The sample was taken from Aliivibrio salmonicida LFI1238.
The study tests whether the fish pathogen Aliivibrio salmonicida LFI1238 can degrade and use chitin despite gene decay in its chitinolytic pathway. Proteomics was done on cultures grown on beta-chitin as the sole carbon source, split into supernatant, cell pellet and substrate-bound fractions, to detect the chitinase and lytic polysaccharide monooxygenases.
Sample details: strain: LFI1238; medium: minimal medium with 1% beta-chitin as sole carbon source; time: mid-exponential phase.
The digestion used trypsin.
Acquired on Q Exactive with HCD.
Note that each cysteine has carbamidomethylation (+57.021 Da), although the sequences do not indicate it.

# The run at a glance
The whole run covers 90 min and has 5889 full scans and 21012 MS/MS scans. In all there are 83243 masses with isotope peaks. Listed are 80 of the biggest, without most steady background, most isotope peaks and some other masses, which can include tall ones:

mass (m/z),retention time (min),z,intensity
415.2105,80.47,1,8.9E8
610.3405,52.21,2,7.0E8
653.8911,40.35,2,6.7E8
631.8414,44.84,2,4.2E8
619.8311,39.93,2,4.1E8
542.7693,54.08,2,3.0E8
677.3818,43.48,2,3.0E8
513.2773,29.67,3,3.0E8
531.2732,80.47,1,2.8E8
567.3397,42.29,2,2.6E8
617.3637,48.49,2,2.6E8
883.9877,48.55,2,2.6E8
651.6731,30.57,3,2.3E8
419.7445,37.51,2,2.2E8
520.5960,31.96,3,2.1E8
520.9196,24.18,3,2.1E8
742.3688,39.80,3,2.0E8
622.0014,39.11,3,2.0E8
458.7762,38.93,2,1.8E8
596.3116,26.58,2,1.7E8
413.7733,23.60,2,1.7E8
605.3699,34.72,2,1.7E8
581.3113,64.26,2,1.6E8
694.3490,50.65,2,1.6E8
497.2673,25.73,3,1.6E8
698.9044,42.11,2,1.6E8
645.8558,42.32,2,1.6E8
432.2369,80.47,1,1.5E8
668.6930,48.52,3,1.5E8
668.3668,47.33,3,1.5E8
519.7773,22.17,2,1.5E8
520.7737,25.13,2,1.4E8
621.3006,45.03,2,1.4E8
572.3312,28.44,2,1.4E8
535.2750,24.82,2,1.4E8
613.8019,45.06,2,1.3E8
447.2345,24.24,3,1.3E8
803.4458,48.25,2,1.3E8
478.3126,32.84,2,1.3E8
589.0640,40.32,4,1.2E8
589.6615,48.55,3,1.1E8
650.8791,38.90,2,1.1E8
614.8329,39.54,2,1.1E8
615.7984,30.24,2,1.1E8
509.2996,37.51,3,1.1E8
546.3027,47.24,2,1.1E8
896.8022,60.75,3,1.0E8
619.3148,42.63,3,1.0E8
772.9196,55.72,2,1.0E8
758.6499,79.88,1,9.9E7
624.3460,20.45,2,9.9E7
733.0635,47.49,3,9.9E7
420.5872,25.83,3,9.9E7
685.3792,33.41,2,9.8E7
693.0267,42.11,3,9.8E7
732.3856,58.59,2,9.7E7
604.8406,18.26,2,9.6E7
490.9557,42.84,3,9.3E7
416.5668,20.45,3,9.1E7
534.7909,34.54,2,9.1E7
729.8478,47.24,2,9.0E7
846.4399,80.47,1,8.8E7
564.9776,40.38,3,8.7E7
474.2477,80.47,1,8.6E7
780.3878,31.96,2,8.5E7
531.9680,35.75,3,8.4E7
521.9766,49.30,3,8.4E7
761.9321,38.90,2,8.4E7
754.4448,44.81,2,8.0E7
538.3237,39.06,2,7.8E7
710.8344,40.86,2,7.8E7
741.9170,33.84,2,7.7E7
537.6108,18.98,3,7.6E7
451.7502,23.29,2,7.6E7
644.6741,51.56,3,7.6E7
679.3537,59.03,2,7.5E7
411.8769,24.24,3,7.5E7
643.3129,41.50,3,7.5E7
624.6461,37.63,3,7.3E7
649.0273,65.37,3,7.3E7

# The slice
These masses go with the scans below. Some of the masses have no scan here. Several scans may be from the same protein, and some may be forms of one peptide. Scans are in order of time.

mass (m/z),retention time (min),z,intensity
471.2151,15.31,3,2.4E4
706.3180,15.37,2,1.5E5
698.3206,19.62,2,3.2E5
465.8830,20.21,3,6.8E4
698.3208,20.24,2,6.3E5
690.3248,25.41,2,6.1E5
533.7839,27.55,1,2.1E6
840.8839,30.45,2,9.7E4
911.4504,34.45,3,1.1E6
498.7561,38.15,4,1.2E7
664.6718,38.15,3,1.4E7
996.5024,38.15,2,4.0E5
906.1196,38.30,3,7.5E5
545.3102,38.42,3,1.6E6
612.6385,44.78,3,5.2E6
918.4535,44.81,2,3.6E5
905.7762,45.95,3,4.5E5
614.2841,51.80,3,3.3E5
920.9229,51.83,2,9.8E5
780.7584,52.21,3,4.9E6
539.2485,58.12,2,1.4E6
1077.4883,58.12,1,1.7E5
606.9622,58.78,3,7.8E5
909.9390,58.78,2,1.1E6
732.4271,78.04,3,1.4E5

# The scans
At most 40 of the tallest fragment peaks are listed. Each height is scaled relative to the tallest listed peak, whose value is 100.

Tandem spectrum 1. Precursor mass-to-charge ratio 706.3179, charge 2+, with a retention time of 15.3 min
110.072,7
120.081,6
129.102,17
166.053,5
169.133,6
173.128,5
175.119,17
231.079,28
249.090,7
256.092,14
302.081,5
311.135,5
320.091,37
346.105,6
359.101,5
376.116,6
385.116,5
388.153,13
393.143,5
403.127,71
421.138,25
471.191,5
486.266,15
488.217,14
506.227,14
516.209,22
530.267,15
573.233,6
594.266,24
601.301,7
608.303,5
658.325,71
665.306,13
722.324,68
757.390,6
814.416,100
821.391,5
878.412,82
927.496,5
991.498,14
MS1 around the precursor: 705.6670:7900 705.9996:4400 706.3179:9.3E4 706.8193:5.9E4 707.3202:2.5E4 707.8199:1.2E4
Peak labels:
y1 +R: 175.119
y5: 594.266
y6 +A: 665.306
y7 +G: 722.324
y8 +V: 821.391
y9 +G: 878.412
y10 +I: 991.498
b3 +GDM[+15.9949]: 320.091
b4 +T: 421.138
y5-CH4SO: 530.267
y6-CH4SO: 601.301
y7-CH4SO: 658.325
y8-CH4SO: 757.390
y9-CH4SO: 814.416
y10-CH4SO: 927.496
b3-CH4SO: 256.092
b3-H2O: 302.081
b4-H2O: 403.127
b5-H2O: 516.209
b6-H2O: 573.233
a4: 393.143
internal M[+15.9949]T-H2O: 231.079
internal M[+15.9949]T: 249.090
Best hit: GDM[+15.9949]TIGVGAGQM[+15.9949]SR
Confidence in the match: 99%

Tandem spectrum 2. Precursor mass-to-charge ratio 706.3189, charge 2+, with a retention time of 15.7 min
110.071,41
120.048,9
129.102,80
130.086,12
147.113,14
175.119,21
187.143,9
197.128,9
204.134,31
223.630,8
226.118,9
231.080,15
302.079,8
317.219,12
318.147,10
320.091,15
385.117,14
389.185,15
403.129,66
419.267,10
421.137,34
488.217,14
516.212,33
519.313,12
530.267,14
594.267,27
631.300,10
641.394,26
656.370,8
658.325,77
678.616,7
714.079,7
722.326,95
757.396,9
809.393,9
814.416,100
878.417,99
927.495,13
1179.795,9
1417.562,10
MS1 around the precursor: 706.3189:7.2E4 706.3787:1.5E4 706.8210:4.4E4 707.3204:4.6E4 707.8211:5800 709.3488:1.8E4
The same precursor as scan 1 and at about the same time. Shared peaks include scan 1's b3, b4, y1, y5, y7 and y9.
Peak labels:
y1 +R: 175.119
y5: 594.267
y7 +GA: 722.326
y9 +GV: 878.417
b3 +GDM[+15.9949]: 320.091
b4 +T: 421.137
y5-CH4SO: 530.267
y7-CH4SO: 658.325
y8-CH4SO: 757.396
y9-CH4SO: 814.416
b3-H2O: 302.079
b4-H2O: 403.129
b5-H2O: 516.212
Best hit: GDM[+15.9949]TIGVGAGQM[+15.9949]SR
Confidence in the match: 90%

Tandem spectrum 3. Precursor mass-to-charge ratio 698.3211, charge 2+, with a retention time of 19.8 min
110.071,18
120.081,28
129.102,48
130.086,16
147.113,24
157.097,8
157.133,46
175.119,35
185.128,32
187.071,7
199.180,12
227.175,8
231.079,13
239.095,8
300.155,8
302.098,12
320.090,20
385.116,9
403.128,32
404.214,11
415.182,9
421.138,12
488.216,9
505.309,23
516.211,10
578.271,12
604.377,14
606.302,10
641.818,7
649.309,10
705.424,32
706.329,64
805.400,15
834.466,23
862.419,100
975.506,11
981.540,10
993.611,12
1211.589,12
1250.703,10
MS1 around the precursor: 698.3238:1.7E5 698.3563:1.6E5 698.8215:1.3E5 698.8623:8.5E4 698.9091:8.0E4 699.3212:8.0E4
Compared with scan 1, the neutral mass is about 15.99 Da lighter. The peaks in common include that scan's b3, b4 and y1. Shifted by that mass: that scan's y5 to 578.271, y6 to 649.309, y7 to 706.329, y8 to 805.400, y9 to 862.419.
Peak labels:
y1 +R: 175.119
y5: 578.271
y6 +A: 649.309
y7 +G: 706.329
y8 +V: 805.400
y9 +G: 862.419
y10 +I: 975.506
b3 +GDM[+15.9949]: 320.090
b4 +T: 421.138
b4-H2O: 403.128
b5-H2O: 516.211
Best hit: GDM[+15.9949]TIGVGAGQMSR
Confidence in the match: 99%

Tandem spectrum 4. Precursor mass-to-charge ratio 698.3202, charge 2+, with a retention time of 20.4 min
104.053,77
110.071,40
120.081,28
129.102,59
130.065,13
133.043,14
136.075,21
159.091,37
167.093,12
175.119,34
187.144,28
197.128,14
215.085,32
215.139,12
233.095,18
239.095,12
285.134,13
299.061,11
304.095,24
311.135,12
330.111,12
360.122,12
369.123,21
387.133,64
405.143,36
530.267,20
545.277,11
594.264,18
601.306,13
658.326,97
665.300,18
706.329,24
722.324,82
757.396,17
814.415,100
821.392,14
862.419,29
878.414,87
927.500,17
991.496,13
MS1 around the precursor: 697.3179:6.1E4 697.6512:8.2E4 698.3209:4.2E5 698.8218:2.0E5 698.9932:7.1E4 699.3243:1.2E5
Against scan 1, the neutral mass is about 16.00 Da lighter. Shared peaks include that scan's y1, y5, y6, y7, y8, y9 and y10. Moved by the same mass: scan 1's b3 to 304.095, b4 to 405.143.
Peak labels:
y1 +R: 175.119
y5: 594.264
y6 +A: 665.300
y7 +G: 722.324
y8 +V: 821.392
y9 +G: 878.414
y10 +I: 991.496
b3 +GDM: 304.095
b4 +T: 405.143
y5-CH4SO: 530.267
y6-CH4SO: 601.306
y7-CH4SO: 658.326
y8-CH4SO: 757.396
y9-CH4SO: 814.415
y10-CH4SO: 927.500
b4-H2O: 387.133
immonium M: 104.053
Best hit: GDMTIGVGAGQM[+15.9949]SR
Confidence in the match: 99%

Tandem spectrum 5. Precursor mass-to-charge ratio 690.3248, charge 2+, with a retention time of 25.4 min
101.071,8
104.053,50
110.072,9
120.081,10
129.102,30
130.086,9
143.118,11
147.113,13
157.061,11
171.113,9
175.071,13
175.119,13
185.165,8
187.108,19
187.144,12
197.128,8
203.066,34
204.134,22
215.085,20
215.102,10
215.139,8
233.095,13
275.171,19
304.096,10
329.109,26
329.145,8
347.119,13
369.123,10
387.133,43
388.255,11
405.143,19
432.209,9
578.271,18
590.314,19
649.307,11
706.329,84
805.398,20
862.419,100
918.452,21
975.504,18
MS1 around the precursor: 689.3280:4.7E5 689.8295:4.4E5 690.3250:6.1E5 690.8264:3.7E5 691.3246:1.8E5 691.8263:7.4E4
Relative to scan 4, the neutral mass is about 15.99 Da lighter. Recurring here: scan 4's b3, b4 and y1. Moved by the same mass: that scan's y5 to 578.271, y6 to 649.307, y7 to 706.329, y8 to 805.398, y9 to 862.419.
Peak labels:
y1 +R: 175.119
y5: 578.271
y6 +A: 649.307
y7 +G: 706.329
y8 +V: 805.398
y9 +G: 862.419
y10 +I: 975.504
b3 +GDM: 304.096
b4 +T: 405.143
b4-H2O: 387.133
internal IG-CO: 143.118
internal IG: 171.113
internal TI-CO: 187.144
internal TI-H2O: 197.128
internal MT-H2O: 215.085
internal TI: 215.139
internal MT: 233.095
immonium Q: 101.071
immonium M: 104.053
Best hit: GDMTIGVGAGQMSR
Confidence in the match: 99%
Probable second peptide in the scan: SDSGINDVSDLAGK, charge 2, m/z 689.33; its peaks: y1 147.113, b2 203.066, y2 204.134, y3 275.171, b4 347.119, y4 388.255, y6 590.314, y9 918.452

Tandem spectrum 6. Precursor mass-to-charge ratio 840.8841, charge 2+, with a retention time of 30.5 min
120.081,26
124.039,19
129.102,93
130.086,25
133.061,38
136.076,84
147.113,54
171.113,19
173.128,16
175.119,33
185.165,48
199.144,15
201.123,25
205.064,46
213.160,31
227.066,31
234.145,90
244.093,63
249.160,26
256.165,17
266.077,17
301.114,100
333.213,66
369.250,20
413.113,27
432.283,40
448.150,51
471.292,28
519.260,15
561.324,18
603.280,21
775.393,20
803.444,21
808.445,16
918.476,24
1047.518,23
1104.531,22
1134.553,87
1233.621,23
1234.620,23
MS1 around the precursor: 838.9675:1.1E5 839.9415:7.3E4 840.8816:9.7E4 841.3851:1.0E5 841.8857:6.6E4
Peak labels:
y1 +K: 147.113
y2 +S: 234.145
y3 +V: 333.213
y4 +V: 432.283
y5 +E: 561.324
y7 +EL: 803.444
y8 +D: 918.476
y9 +E: 1047.518
y10 +S: 1134.553
y11 +V: 1233.621
b2 +DQ: 244.093
b3 +G: 301.114
b4 +M[+15.9949]: 448.150
y1-H2O: 129.102
y1-NH3: 130.086
b2-NH3: 227.066
internal VV: 199.144
internal GM[+15.9949]: 205.064
y11+i: 1234.620
Best hit: DQGM[+15.9949]VSEDELEVVSK
Confidence in the match: 99%

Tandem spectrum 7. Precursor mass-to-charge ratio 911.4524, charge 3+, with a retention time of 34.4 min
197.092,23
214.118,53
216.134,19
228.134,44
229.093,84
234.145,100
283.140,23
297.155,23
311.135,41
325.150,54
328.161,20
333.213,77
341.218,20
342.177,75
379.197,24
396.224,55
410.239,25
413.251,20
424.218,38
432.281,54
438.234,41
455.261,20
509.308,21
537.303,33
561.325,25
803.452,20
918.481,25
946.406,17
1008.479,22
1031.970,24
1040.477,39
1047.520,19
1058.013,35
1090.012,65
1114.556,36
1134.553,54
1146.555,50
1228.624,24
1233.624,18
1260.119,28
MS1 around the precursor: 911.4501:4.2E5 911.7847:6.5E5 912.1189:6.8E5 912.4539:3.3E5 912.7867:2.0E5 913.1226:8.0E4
Against scan 6, the neutral mass is about 1051.58 Da heavier. The peaks in common include scan 6's y3, y4, y5, y7, y8, y9, y10 and y11.
Peak labels:
y2 +SK: 234.145
y3 +V: 333.213
y4 +V: 432.281
y5 +E: 561.325
y7 +EL: 803.452
y8 +D: 918.481
y9 +E: 1047.520
y10 +S: 1134.553
y11 +V: 1233.624
y18^2: 1040.477
y19^2 +V: 1090.012
y20^2 +L: 1146.555
y23^2 +GGL: 1260.119
b2 +VN: 214.118
b4 +GG: 328.161
y2-H2O: 216.134
y18-CH4SO^2: 1008.479
y18-NH3^2: 1031.970
y19-CH4SO^2: 1058.013
y20-CH4SO^2: 1114.556
b2-NH3: 197.092
b4-NH3: 311.135
b5-NH3: 424.218
b6-NH3: 537.303
internal VQ: 228.134
internal NGG: 229.093
internal LVQ: 341.218
internal NGGL: 342.177
Best hit: VNGGLLVQDRDQGM[+15.9949]VSEDELEVVSK
Confidence in the match: 99%

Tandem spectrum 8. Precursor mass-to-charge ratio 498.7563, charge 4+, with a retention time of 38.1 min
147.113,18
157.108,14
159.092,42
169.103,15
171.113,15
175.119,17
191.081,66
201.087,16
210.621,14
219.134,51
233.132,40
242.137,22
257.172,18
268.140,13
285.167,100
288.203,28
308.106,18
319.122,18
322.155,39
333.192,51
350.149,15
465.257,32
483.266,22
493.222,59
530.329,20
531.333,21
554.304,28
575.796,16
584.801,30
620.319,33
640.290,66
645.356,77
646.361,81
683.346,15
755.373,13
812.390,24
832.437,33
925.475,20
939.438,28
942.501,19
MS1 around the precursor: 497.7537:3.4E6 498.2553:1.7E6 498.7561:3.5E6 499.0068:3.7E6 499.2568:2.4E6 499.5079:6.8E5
Peak labels:
y1 +K: 147.113
y2 +W: 333.192
y3 +C: 493.222
y4 +F: 640.290
y7 +DAL: 939.438
y12^2: 755.373
b2 +RQ: 285.167
b4 +PT: 483.266
b4^2: 242.137
b5 +A: 554.304
b6 +E: 683.346
b7 +E: 812.390
b8 +L: 925.475
b10^2 +KD: 584.801
b11^2 +A: 620.319
b2-NH3: 268.140
b4-H2O: 465.257
b4-H2O^2: 233.132
b10-H2O^2: 575.796
a2: 257.172
internal AE: 201.087
internal FC: 308.106
immonium W: 159.092
Best hit: RQPTAEELKDALFCWK
Confidence in the match: 99%

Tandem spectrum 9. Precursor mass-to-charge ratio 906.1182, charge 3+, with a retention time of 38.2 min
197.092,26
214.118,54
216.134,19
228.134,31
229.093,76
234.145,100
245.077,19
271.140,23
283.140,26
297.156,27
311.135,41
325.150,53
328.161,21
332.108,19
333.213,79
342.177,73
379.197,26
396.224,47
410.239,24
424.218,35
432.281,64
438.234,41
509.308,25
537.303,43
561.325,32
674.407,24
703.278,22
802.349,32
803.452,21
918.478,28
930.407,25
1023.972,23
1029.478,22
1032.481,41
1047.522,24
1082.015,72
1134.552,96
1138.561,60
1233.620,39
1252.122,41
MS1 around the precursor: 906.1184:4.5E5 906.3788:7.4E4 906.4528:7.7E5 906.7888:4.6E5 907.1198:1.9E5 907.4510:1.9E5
Compared with scan 7, this peptide measures about 16.00 Da lighter. Recurring here: scan 7's y3, y4, y5, y7, y8, y9, y10 and y11. Shifted by that mass, divided by the ion's charge: that scan's y18^2 to 1032.481, y19^2 to 1082.015, y20^2 to 1138.561, y23^2 to 1252.122.
Peak labels:
y2 +SK: 234.145
y3 +V: 333.213
y4 +V: 432.281
y5 +E: 561.325
y6 +L: 674.407
y7 +E: 803.452
y8 +D: 918.478
y9 +E: 1047.522
y10 +S: 1134.552
y11 +V: 1233.620
y18^2: 1032.481
y19^2 +V: 1082.015
y20^2 +L: 1138.561
y23^2 +GGL: 1252.122
b2 +VN: 214.118
b3 +G: 271.140
b4 +G: 328.161
y2-H2O: 216.134
y18-NH3^2: 1023.972
b2-NH3: 197.092
b4-NH3: 311.135
b5-NH3: 424.218
b6-NH3: 537.303
internal VQ: 228.134
internal NGG: 229.093
internal ED: 245.077
internal SED: 332.108
internal NGGL: 342.177
Best hit: VNGGLLVQDRDQGMVSEDELEVVSK
Confidence in the match: 99%

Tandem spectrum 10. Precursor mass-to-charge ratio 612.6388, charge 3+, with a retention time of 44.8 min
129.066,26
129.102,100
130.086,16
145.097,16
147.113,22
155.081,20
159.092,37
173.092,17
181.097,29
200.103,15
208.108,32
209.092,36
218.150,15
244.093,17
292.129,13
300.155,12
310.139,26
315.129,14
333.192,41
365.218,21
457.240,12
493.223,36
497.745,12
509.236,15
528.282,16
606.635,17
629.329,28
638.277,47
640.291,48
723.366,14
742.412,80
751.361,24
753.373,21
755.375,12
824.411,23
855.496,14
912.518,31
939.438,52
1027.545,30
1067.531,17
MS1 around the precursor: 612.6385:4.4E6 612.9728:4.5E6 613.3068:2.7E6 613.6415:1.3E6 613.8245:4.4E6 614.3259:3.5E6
Compared with scan 8, this peptide measures about 156.10 Da lighter. Recurring here: that scan's y1, y2, y3, y4, y7 and y12^2.
Peak labels:
y1 +K: 147.113
y2 +W: 333.192
y3 +C: 493.223
y4 +F: 640.291
y5 +L: 753.373
y6 +A: 824.411
y7 +D: 939.438
y8 +K: 1067.531
y12^2: 755.375
y1-H2O: 129.102
y1-NH3: 130.086
b2-H2O: 208.108
b2-NH3: 209.092
b3-NH3: 310.139
b5-H2O: 509.236
b6-H2O: 638.277
b7-H2O: 751.361
b9-H2O^2: 497.745
parent-H2O^3: 606.635
internal TA-CO: 145.097
internal TA-H2O: 155.081
internal TA: 173.092
internal DAL: 300.155
immonium W: 159.092
Best hit: QPTAEELKDALFCWK
Confidence in the match: 99%

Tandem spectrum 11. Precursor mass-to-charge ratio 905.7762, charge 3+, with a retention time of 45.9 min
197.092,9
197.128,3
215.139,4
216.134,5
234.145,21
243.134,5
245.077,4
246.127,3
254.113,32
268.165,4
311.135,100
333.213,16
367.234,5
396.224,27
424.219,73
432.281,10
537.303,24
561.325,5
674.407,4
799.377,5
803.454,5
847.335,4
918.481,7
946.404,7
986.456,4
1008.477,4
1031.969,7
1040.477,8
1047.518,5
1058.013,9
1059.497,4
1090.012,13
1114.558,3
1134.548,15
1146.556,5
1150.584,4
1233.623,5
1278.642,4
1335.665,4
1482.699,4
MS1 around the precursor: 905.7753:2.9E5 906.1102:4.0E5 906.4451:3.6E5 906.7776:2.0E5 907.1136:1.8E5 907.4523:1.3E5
Compared with scan 7, the neutral mass is about 17.03 Da lighter. The peaks in common include that scan's y7, y8, y9, y10, y11, y18^2, y19^2 and y20^2. Moved by the same mass: scan 7's b2 to 197.092, b4 to 311.135.
Peak labels:
y2 +SK: 234.145
y3 +V: 333.213
y4 +V: 432.281
y5 +E: 561.325
y6 +L: 674.407
y7 +E: 803.454
y8 +D: 918.481
y9 +E: 1047.518
y10 +S: 1134.548
y11 +V: 1233.623
y18^2: 1040.477
y19^2 +V: 1090.012
y20^2 +L: 1146.556
b2 +VN[-17.0265]: 197.092
b3 +G: 254.113
b4 +G: 311.135
b5 +L: 424.219
b6 +L: 537.303
b11: 1150.584
b12 +Q: 1278.642
b13 +G: 1335.665
b14 +M[+15.9949]: 1482.699
y2-H2O: 216.134
y18-CH4SO^2: 1008.477
y18-NH3^2: 1031.969
y19-CH4SO^2: 1058.013
y20-CH4SO^2: 1114.558
a5: 396.224
internal EL-CO: 215.139
internal EL: 243.134
internal ED: 245.077
Best hit: VN[-17.0265]GGLLVQDRDQGM[+15.9949]VSEDELEVVSK
Confidence in the match: 75%

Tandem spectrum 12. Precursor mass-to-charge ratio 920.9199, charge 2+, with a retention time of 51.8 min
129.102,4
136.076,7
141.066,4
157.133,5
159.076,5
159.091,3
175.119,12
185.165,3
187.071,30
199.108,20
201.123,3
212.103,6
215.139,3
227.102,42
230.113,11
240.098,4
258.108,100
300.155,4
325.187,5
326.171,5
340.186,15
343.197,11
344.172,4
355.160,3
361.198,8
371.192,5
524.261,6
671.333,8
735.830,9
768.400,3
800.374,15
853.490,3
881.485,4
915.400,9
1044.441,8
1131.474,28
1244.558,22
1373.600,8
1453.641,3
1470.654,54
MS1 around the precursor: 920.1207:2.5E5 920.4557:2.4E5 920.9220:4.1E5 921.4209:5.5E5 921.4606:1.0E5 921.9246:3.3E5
Peak labels:
y1 +R: 175.119
y2 +W: 361.198
y3 +Y: 524.261
y4 +F: 671.333
y5 +E: 800.374
y6 +D: 915.400
y7 +E: 1044.441
y8 +S: 1131.474
y9 +L: 1244.558
y10 +E: 1373.600
y11 +P: 1470.654
y11^2: 735.830
b2 +AD: 187.071
b3 +A: 258.108
b4 +L: 371.192
y2-NH3: 344.172
b3-H2O: 240.098
a2: 159.076
a3: 230.113
a4: 343.197
internal PE-CO: 199.108
internal LS: 201.123
internal PE: 227.102
internal DAL: 300.155
internal LPE: 340.186
immonium Y: 136.076
immonium W: 159.091
Best hit: ADALPELSEDEFYWR
Confidence in the match: 99%

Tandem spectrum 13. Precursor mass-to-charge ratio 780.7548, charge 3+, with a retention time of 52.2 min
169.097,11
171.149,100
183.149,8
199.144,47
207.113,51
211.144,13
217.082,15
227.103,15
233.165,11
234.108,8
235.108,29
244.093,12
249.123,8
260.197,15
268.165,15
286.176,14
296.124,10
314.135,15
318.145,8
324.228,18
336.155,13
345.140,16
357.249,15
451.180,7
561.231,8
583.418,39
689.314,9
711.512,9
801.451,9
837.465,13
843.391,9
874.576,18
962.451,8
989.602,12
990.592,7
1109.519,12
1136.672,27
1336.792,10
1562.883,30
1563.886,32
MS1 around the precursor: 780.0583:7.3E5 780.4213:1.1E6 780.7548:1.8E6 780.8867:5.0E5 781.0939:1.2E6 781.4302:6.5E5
Peak labels:
y2 +IK: 260.197
y5 +PLL: 583.418
y6 +K: 711.512
y7 +Y: 874.576
y8 +D: 989.602
y9 +F: 1136.672
y11 +SI: 1336.792
y13 +PE: 1562.883
b2 +VV: 199.144
b3 +S: 286.176
y14-NH3^2: 837.465
b3-H2O: 268.165
a2: 171.149
internal PL-CO: 183.149
internal SF-CO: 207.113
internal PL: 211.144
internal TD: 217.082
internal PE: 227.103
internal SF: 235.108
internal DQ: 244.093
internal FT: 249.123
internal PES-H2O: 296.124
internal PES: 314.135
internal SFT-H2O: 318.145
internal PLL: 324.228
internal SFT: 336.155
internal TDQ: 345.140
internal SFTD: 451.180
internal PESIFD: 689.314
y13+i: 1563.886
Best hit: VVSFTDQPESIFDYKPLLIK with an M+1 precursor
Confidence in the match: 95%

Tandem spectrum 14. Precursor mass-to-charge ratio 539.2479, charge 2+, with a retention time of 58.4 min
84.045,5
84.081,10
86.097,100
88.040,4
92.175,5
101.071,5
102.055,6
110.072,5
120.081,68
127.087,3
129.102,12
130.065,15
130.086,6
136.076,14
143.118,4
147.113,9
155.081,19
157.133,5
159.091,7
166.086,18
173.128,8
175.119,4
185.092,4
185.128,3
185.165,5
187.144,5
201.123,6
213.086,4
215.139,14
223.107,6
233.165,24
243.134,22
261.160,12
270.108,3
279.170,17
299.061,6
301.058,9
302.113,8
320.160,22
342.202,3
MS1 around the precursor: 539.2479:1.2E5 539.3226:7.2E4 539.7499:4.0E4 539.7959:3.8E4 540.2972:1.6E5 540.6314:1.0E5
Peak labels:
y1 +F: 166.086
y2 +G: 223.107
y3 +P: 320.160
b2 +IE: 243.134
b3 +V: 342.202
a2: 215.139
internal PG-CO: 127.087
internal PG: 155.081
internal DP-CO: 185.092
internal DP: 213.086
internal DPG: 270.108
internal DW: 302.113
immonium E-H2O: 84.045
immonium L/I: 86.097
immonium D: 88.040
immonium E: 102.055
immonium F: 120.081
immonium W: 159.091
Best hit: IEVDWDPGF
Confidence in the match: 99%

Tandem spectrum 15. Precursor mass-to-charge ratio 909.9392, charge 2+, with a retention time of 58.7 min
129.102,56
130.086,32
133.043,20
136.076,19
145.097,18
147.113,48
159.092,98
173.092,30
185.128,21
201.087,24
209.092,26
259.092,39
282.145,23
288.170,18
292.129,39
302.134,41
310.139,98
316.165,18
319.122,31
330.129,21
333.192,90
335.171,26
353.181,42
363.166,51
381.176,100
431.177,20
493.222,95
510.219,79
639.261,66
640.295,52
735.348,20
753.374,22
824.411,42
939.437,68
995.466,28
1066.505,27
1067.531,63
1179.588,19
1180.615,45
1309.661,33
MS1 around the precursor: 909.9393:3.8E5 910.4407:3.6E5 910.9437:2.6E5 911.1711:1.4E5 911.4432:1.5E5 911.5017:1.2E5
Compared with scan 10, this peptide measures about 17.03 Da lighter. Recurring here: that scan's y1, y2, y3, y4, y5, y6, y7 and y8.
Peak labels:
y1 +K: 147.113
y2 +W: 333.192
y3 +C: 493.222
y4 +F: 640.295
y5 +L: 753.374
y6 +A: 824.411
y7 +D: 939.437
y8 +K: 1067.531
y9 +L: 1180.615
y10 +E: 1309.661
b2 +[-17.0265]-QP: 209.092
b3 +T: 310.139
b4 +A: 381.176
b5 +E: 510.219
b6 +E: 639.261
b9 +LKD: 995.466
b10 +A: 1066.505
b11 +L: 1179.588
y1-H2O: 129.102
y1-NH3: 130.086
y2-NH3: 316.165
b3-H2O: 292.129
b4-H2O: 363.166
a3: 282.145
a4: 353.181
internal TA-CO: 145.097
internal TA: 173.092
internal AL: 185.128
internal AE: 201.087
internal EE: 259.092
internal TAE: 302.134
internal AEE: 330.129
internal TAEE: 431.177
immonium C(cam): 133.043
immonium W: 159.092
Best hit: [-17.0265]-QPTAEELKDALFCWK
Confidence in the match: 99%

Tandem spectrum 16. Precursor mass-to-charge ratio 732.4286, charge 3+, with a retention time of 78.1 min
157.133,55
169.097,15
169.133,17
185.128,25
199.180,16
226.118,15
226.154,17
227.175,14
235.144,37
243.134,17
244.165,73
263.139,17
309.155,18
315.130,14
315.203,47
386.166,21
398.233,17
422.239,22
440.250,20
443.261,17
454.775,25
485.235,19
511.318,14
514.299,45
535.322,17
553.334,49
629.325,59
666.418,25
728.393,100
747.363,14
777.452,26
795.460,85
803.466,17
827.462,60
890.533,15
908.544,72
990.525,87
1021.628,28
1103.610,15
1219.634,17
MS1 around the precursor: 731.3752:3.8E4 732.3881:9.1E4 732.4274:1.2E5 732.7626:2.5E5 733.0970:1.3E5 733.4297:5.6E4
Peak labels:
y2 +PK: 244.165
y3 +A: 315.203
y4 +Q: 443.261
y5 +A: 514.299
y6 +D: 629.325
y7 +V: 728.393
y8 +V: 827.462
y9 +Y: 990.525
y10 +I: 1103.610
b2 +AL: 185.128
y2-H2O: 226.154
y14-H2O^2: 777.452
a2: 157.133
internal PA: 169.097
internal LL-CO: 199.180
internal PAG: 226.118
internal LL: 227.175
internal YV-CO: 235.144
internal LE: 243.134
internal YV: 263.139
internal DAQ: 315.130
internal DAQA: 386.166
internal PAGTL: 440.250
internal PAGTLL: 553.334
Best hit: ALPAGTLLLELIYVVDAQAPK
Confidence in the match: 99%

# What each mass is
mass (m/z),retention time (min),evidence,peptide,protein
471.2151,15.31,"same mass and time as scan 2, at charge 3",GDM[+15.9949]TIGVGAGQM[+15.9949]SR,purH
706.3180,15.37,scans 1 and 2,GDM[+15.9949]TIGVGAGQM[+15.9949]SR,purH
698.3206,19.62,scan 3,GDM[+15.9949]TIGVGAGQMSR,purH
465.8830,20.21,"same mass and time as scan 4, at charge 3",GDMTIGVGAGQM[+15.9949]SR,purH
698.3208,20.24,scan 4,GDMTIGVGAGQM[+15.9949]SR,purH
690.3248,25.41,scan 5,GDMTIGVGAGQMSR,purH
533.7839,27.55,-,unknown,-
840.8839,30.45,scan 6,DQGM[+15.9949]VSEDELEVVSK,purH
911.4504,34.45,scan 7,VNGGLLVQDRDQGM[+15.9949]VSEDELEVVSK,purH
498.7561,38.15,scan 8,RQPTAEELKDALFCWK,purH
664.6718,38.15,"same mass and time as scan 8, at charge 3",RQPTAEELKDALFCWK,purH
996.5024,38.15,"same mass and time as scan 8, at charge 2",RQPTAEELKDALFCWK,purH
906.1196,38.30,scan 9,VNGGLLVQDRDQGMVSEDELEVVSK,purH
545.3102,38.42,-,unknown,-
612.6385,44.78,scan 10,QPTAEELKDALFCWK,purH
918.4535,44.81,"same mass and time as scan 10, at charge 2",QPTAEELKDALFCWK,purH
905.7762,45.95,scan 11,VN[-17.0265]GGLLVQDRDQGM[+15.9949]VSEDELEVVSK (uncertain),"purH, if the peptide is right"
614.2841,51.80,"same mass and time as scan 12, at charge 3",ADALPELSEDEFYWR,rimM
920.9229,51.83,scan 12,ADALPELSEDEFYWR,rimM
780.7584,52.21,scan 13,VVSFTDQPESIFDYKPLLIK with an M+1 precursor,rimM
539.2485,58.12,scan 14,IEVDWDPGF,rimM
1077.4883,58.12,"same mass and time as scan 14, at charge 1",IEVDWDPGF,rimM
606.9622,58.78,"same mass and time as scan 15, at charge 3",[-17.0265]-QPTAEELKDALFCWK,purH
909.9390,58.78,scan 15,[-17.0265]-QPTAEELKDALFCWK,purH
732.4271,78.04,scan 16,ALPAGTLLLELIYVVDAQAPK,rapA

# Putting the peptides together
- Scans 1, 2, 3, 4, 5, 6, 7, 8, 9, 10 and 15: 5 peptides of Bifunctional purine biosynthesis protein PurH (purH, B6ENA8). These scans cover residues 383-423 and 438-451 of its 530 residues. Scan 11 may belong here too.
- Scans 12, 13 and 14: 3 peptides of Ribosome maturation factor RimM (rimM, B6EGC0). These scans cover residues 25-44, 88-102 and 167-175 of its 175 residues.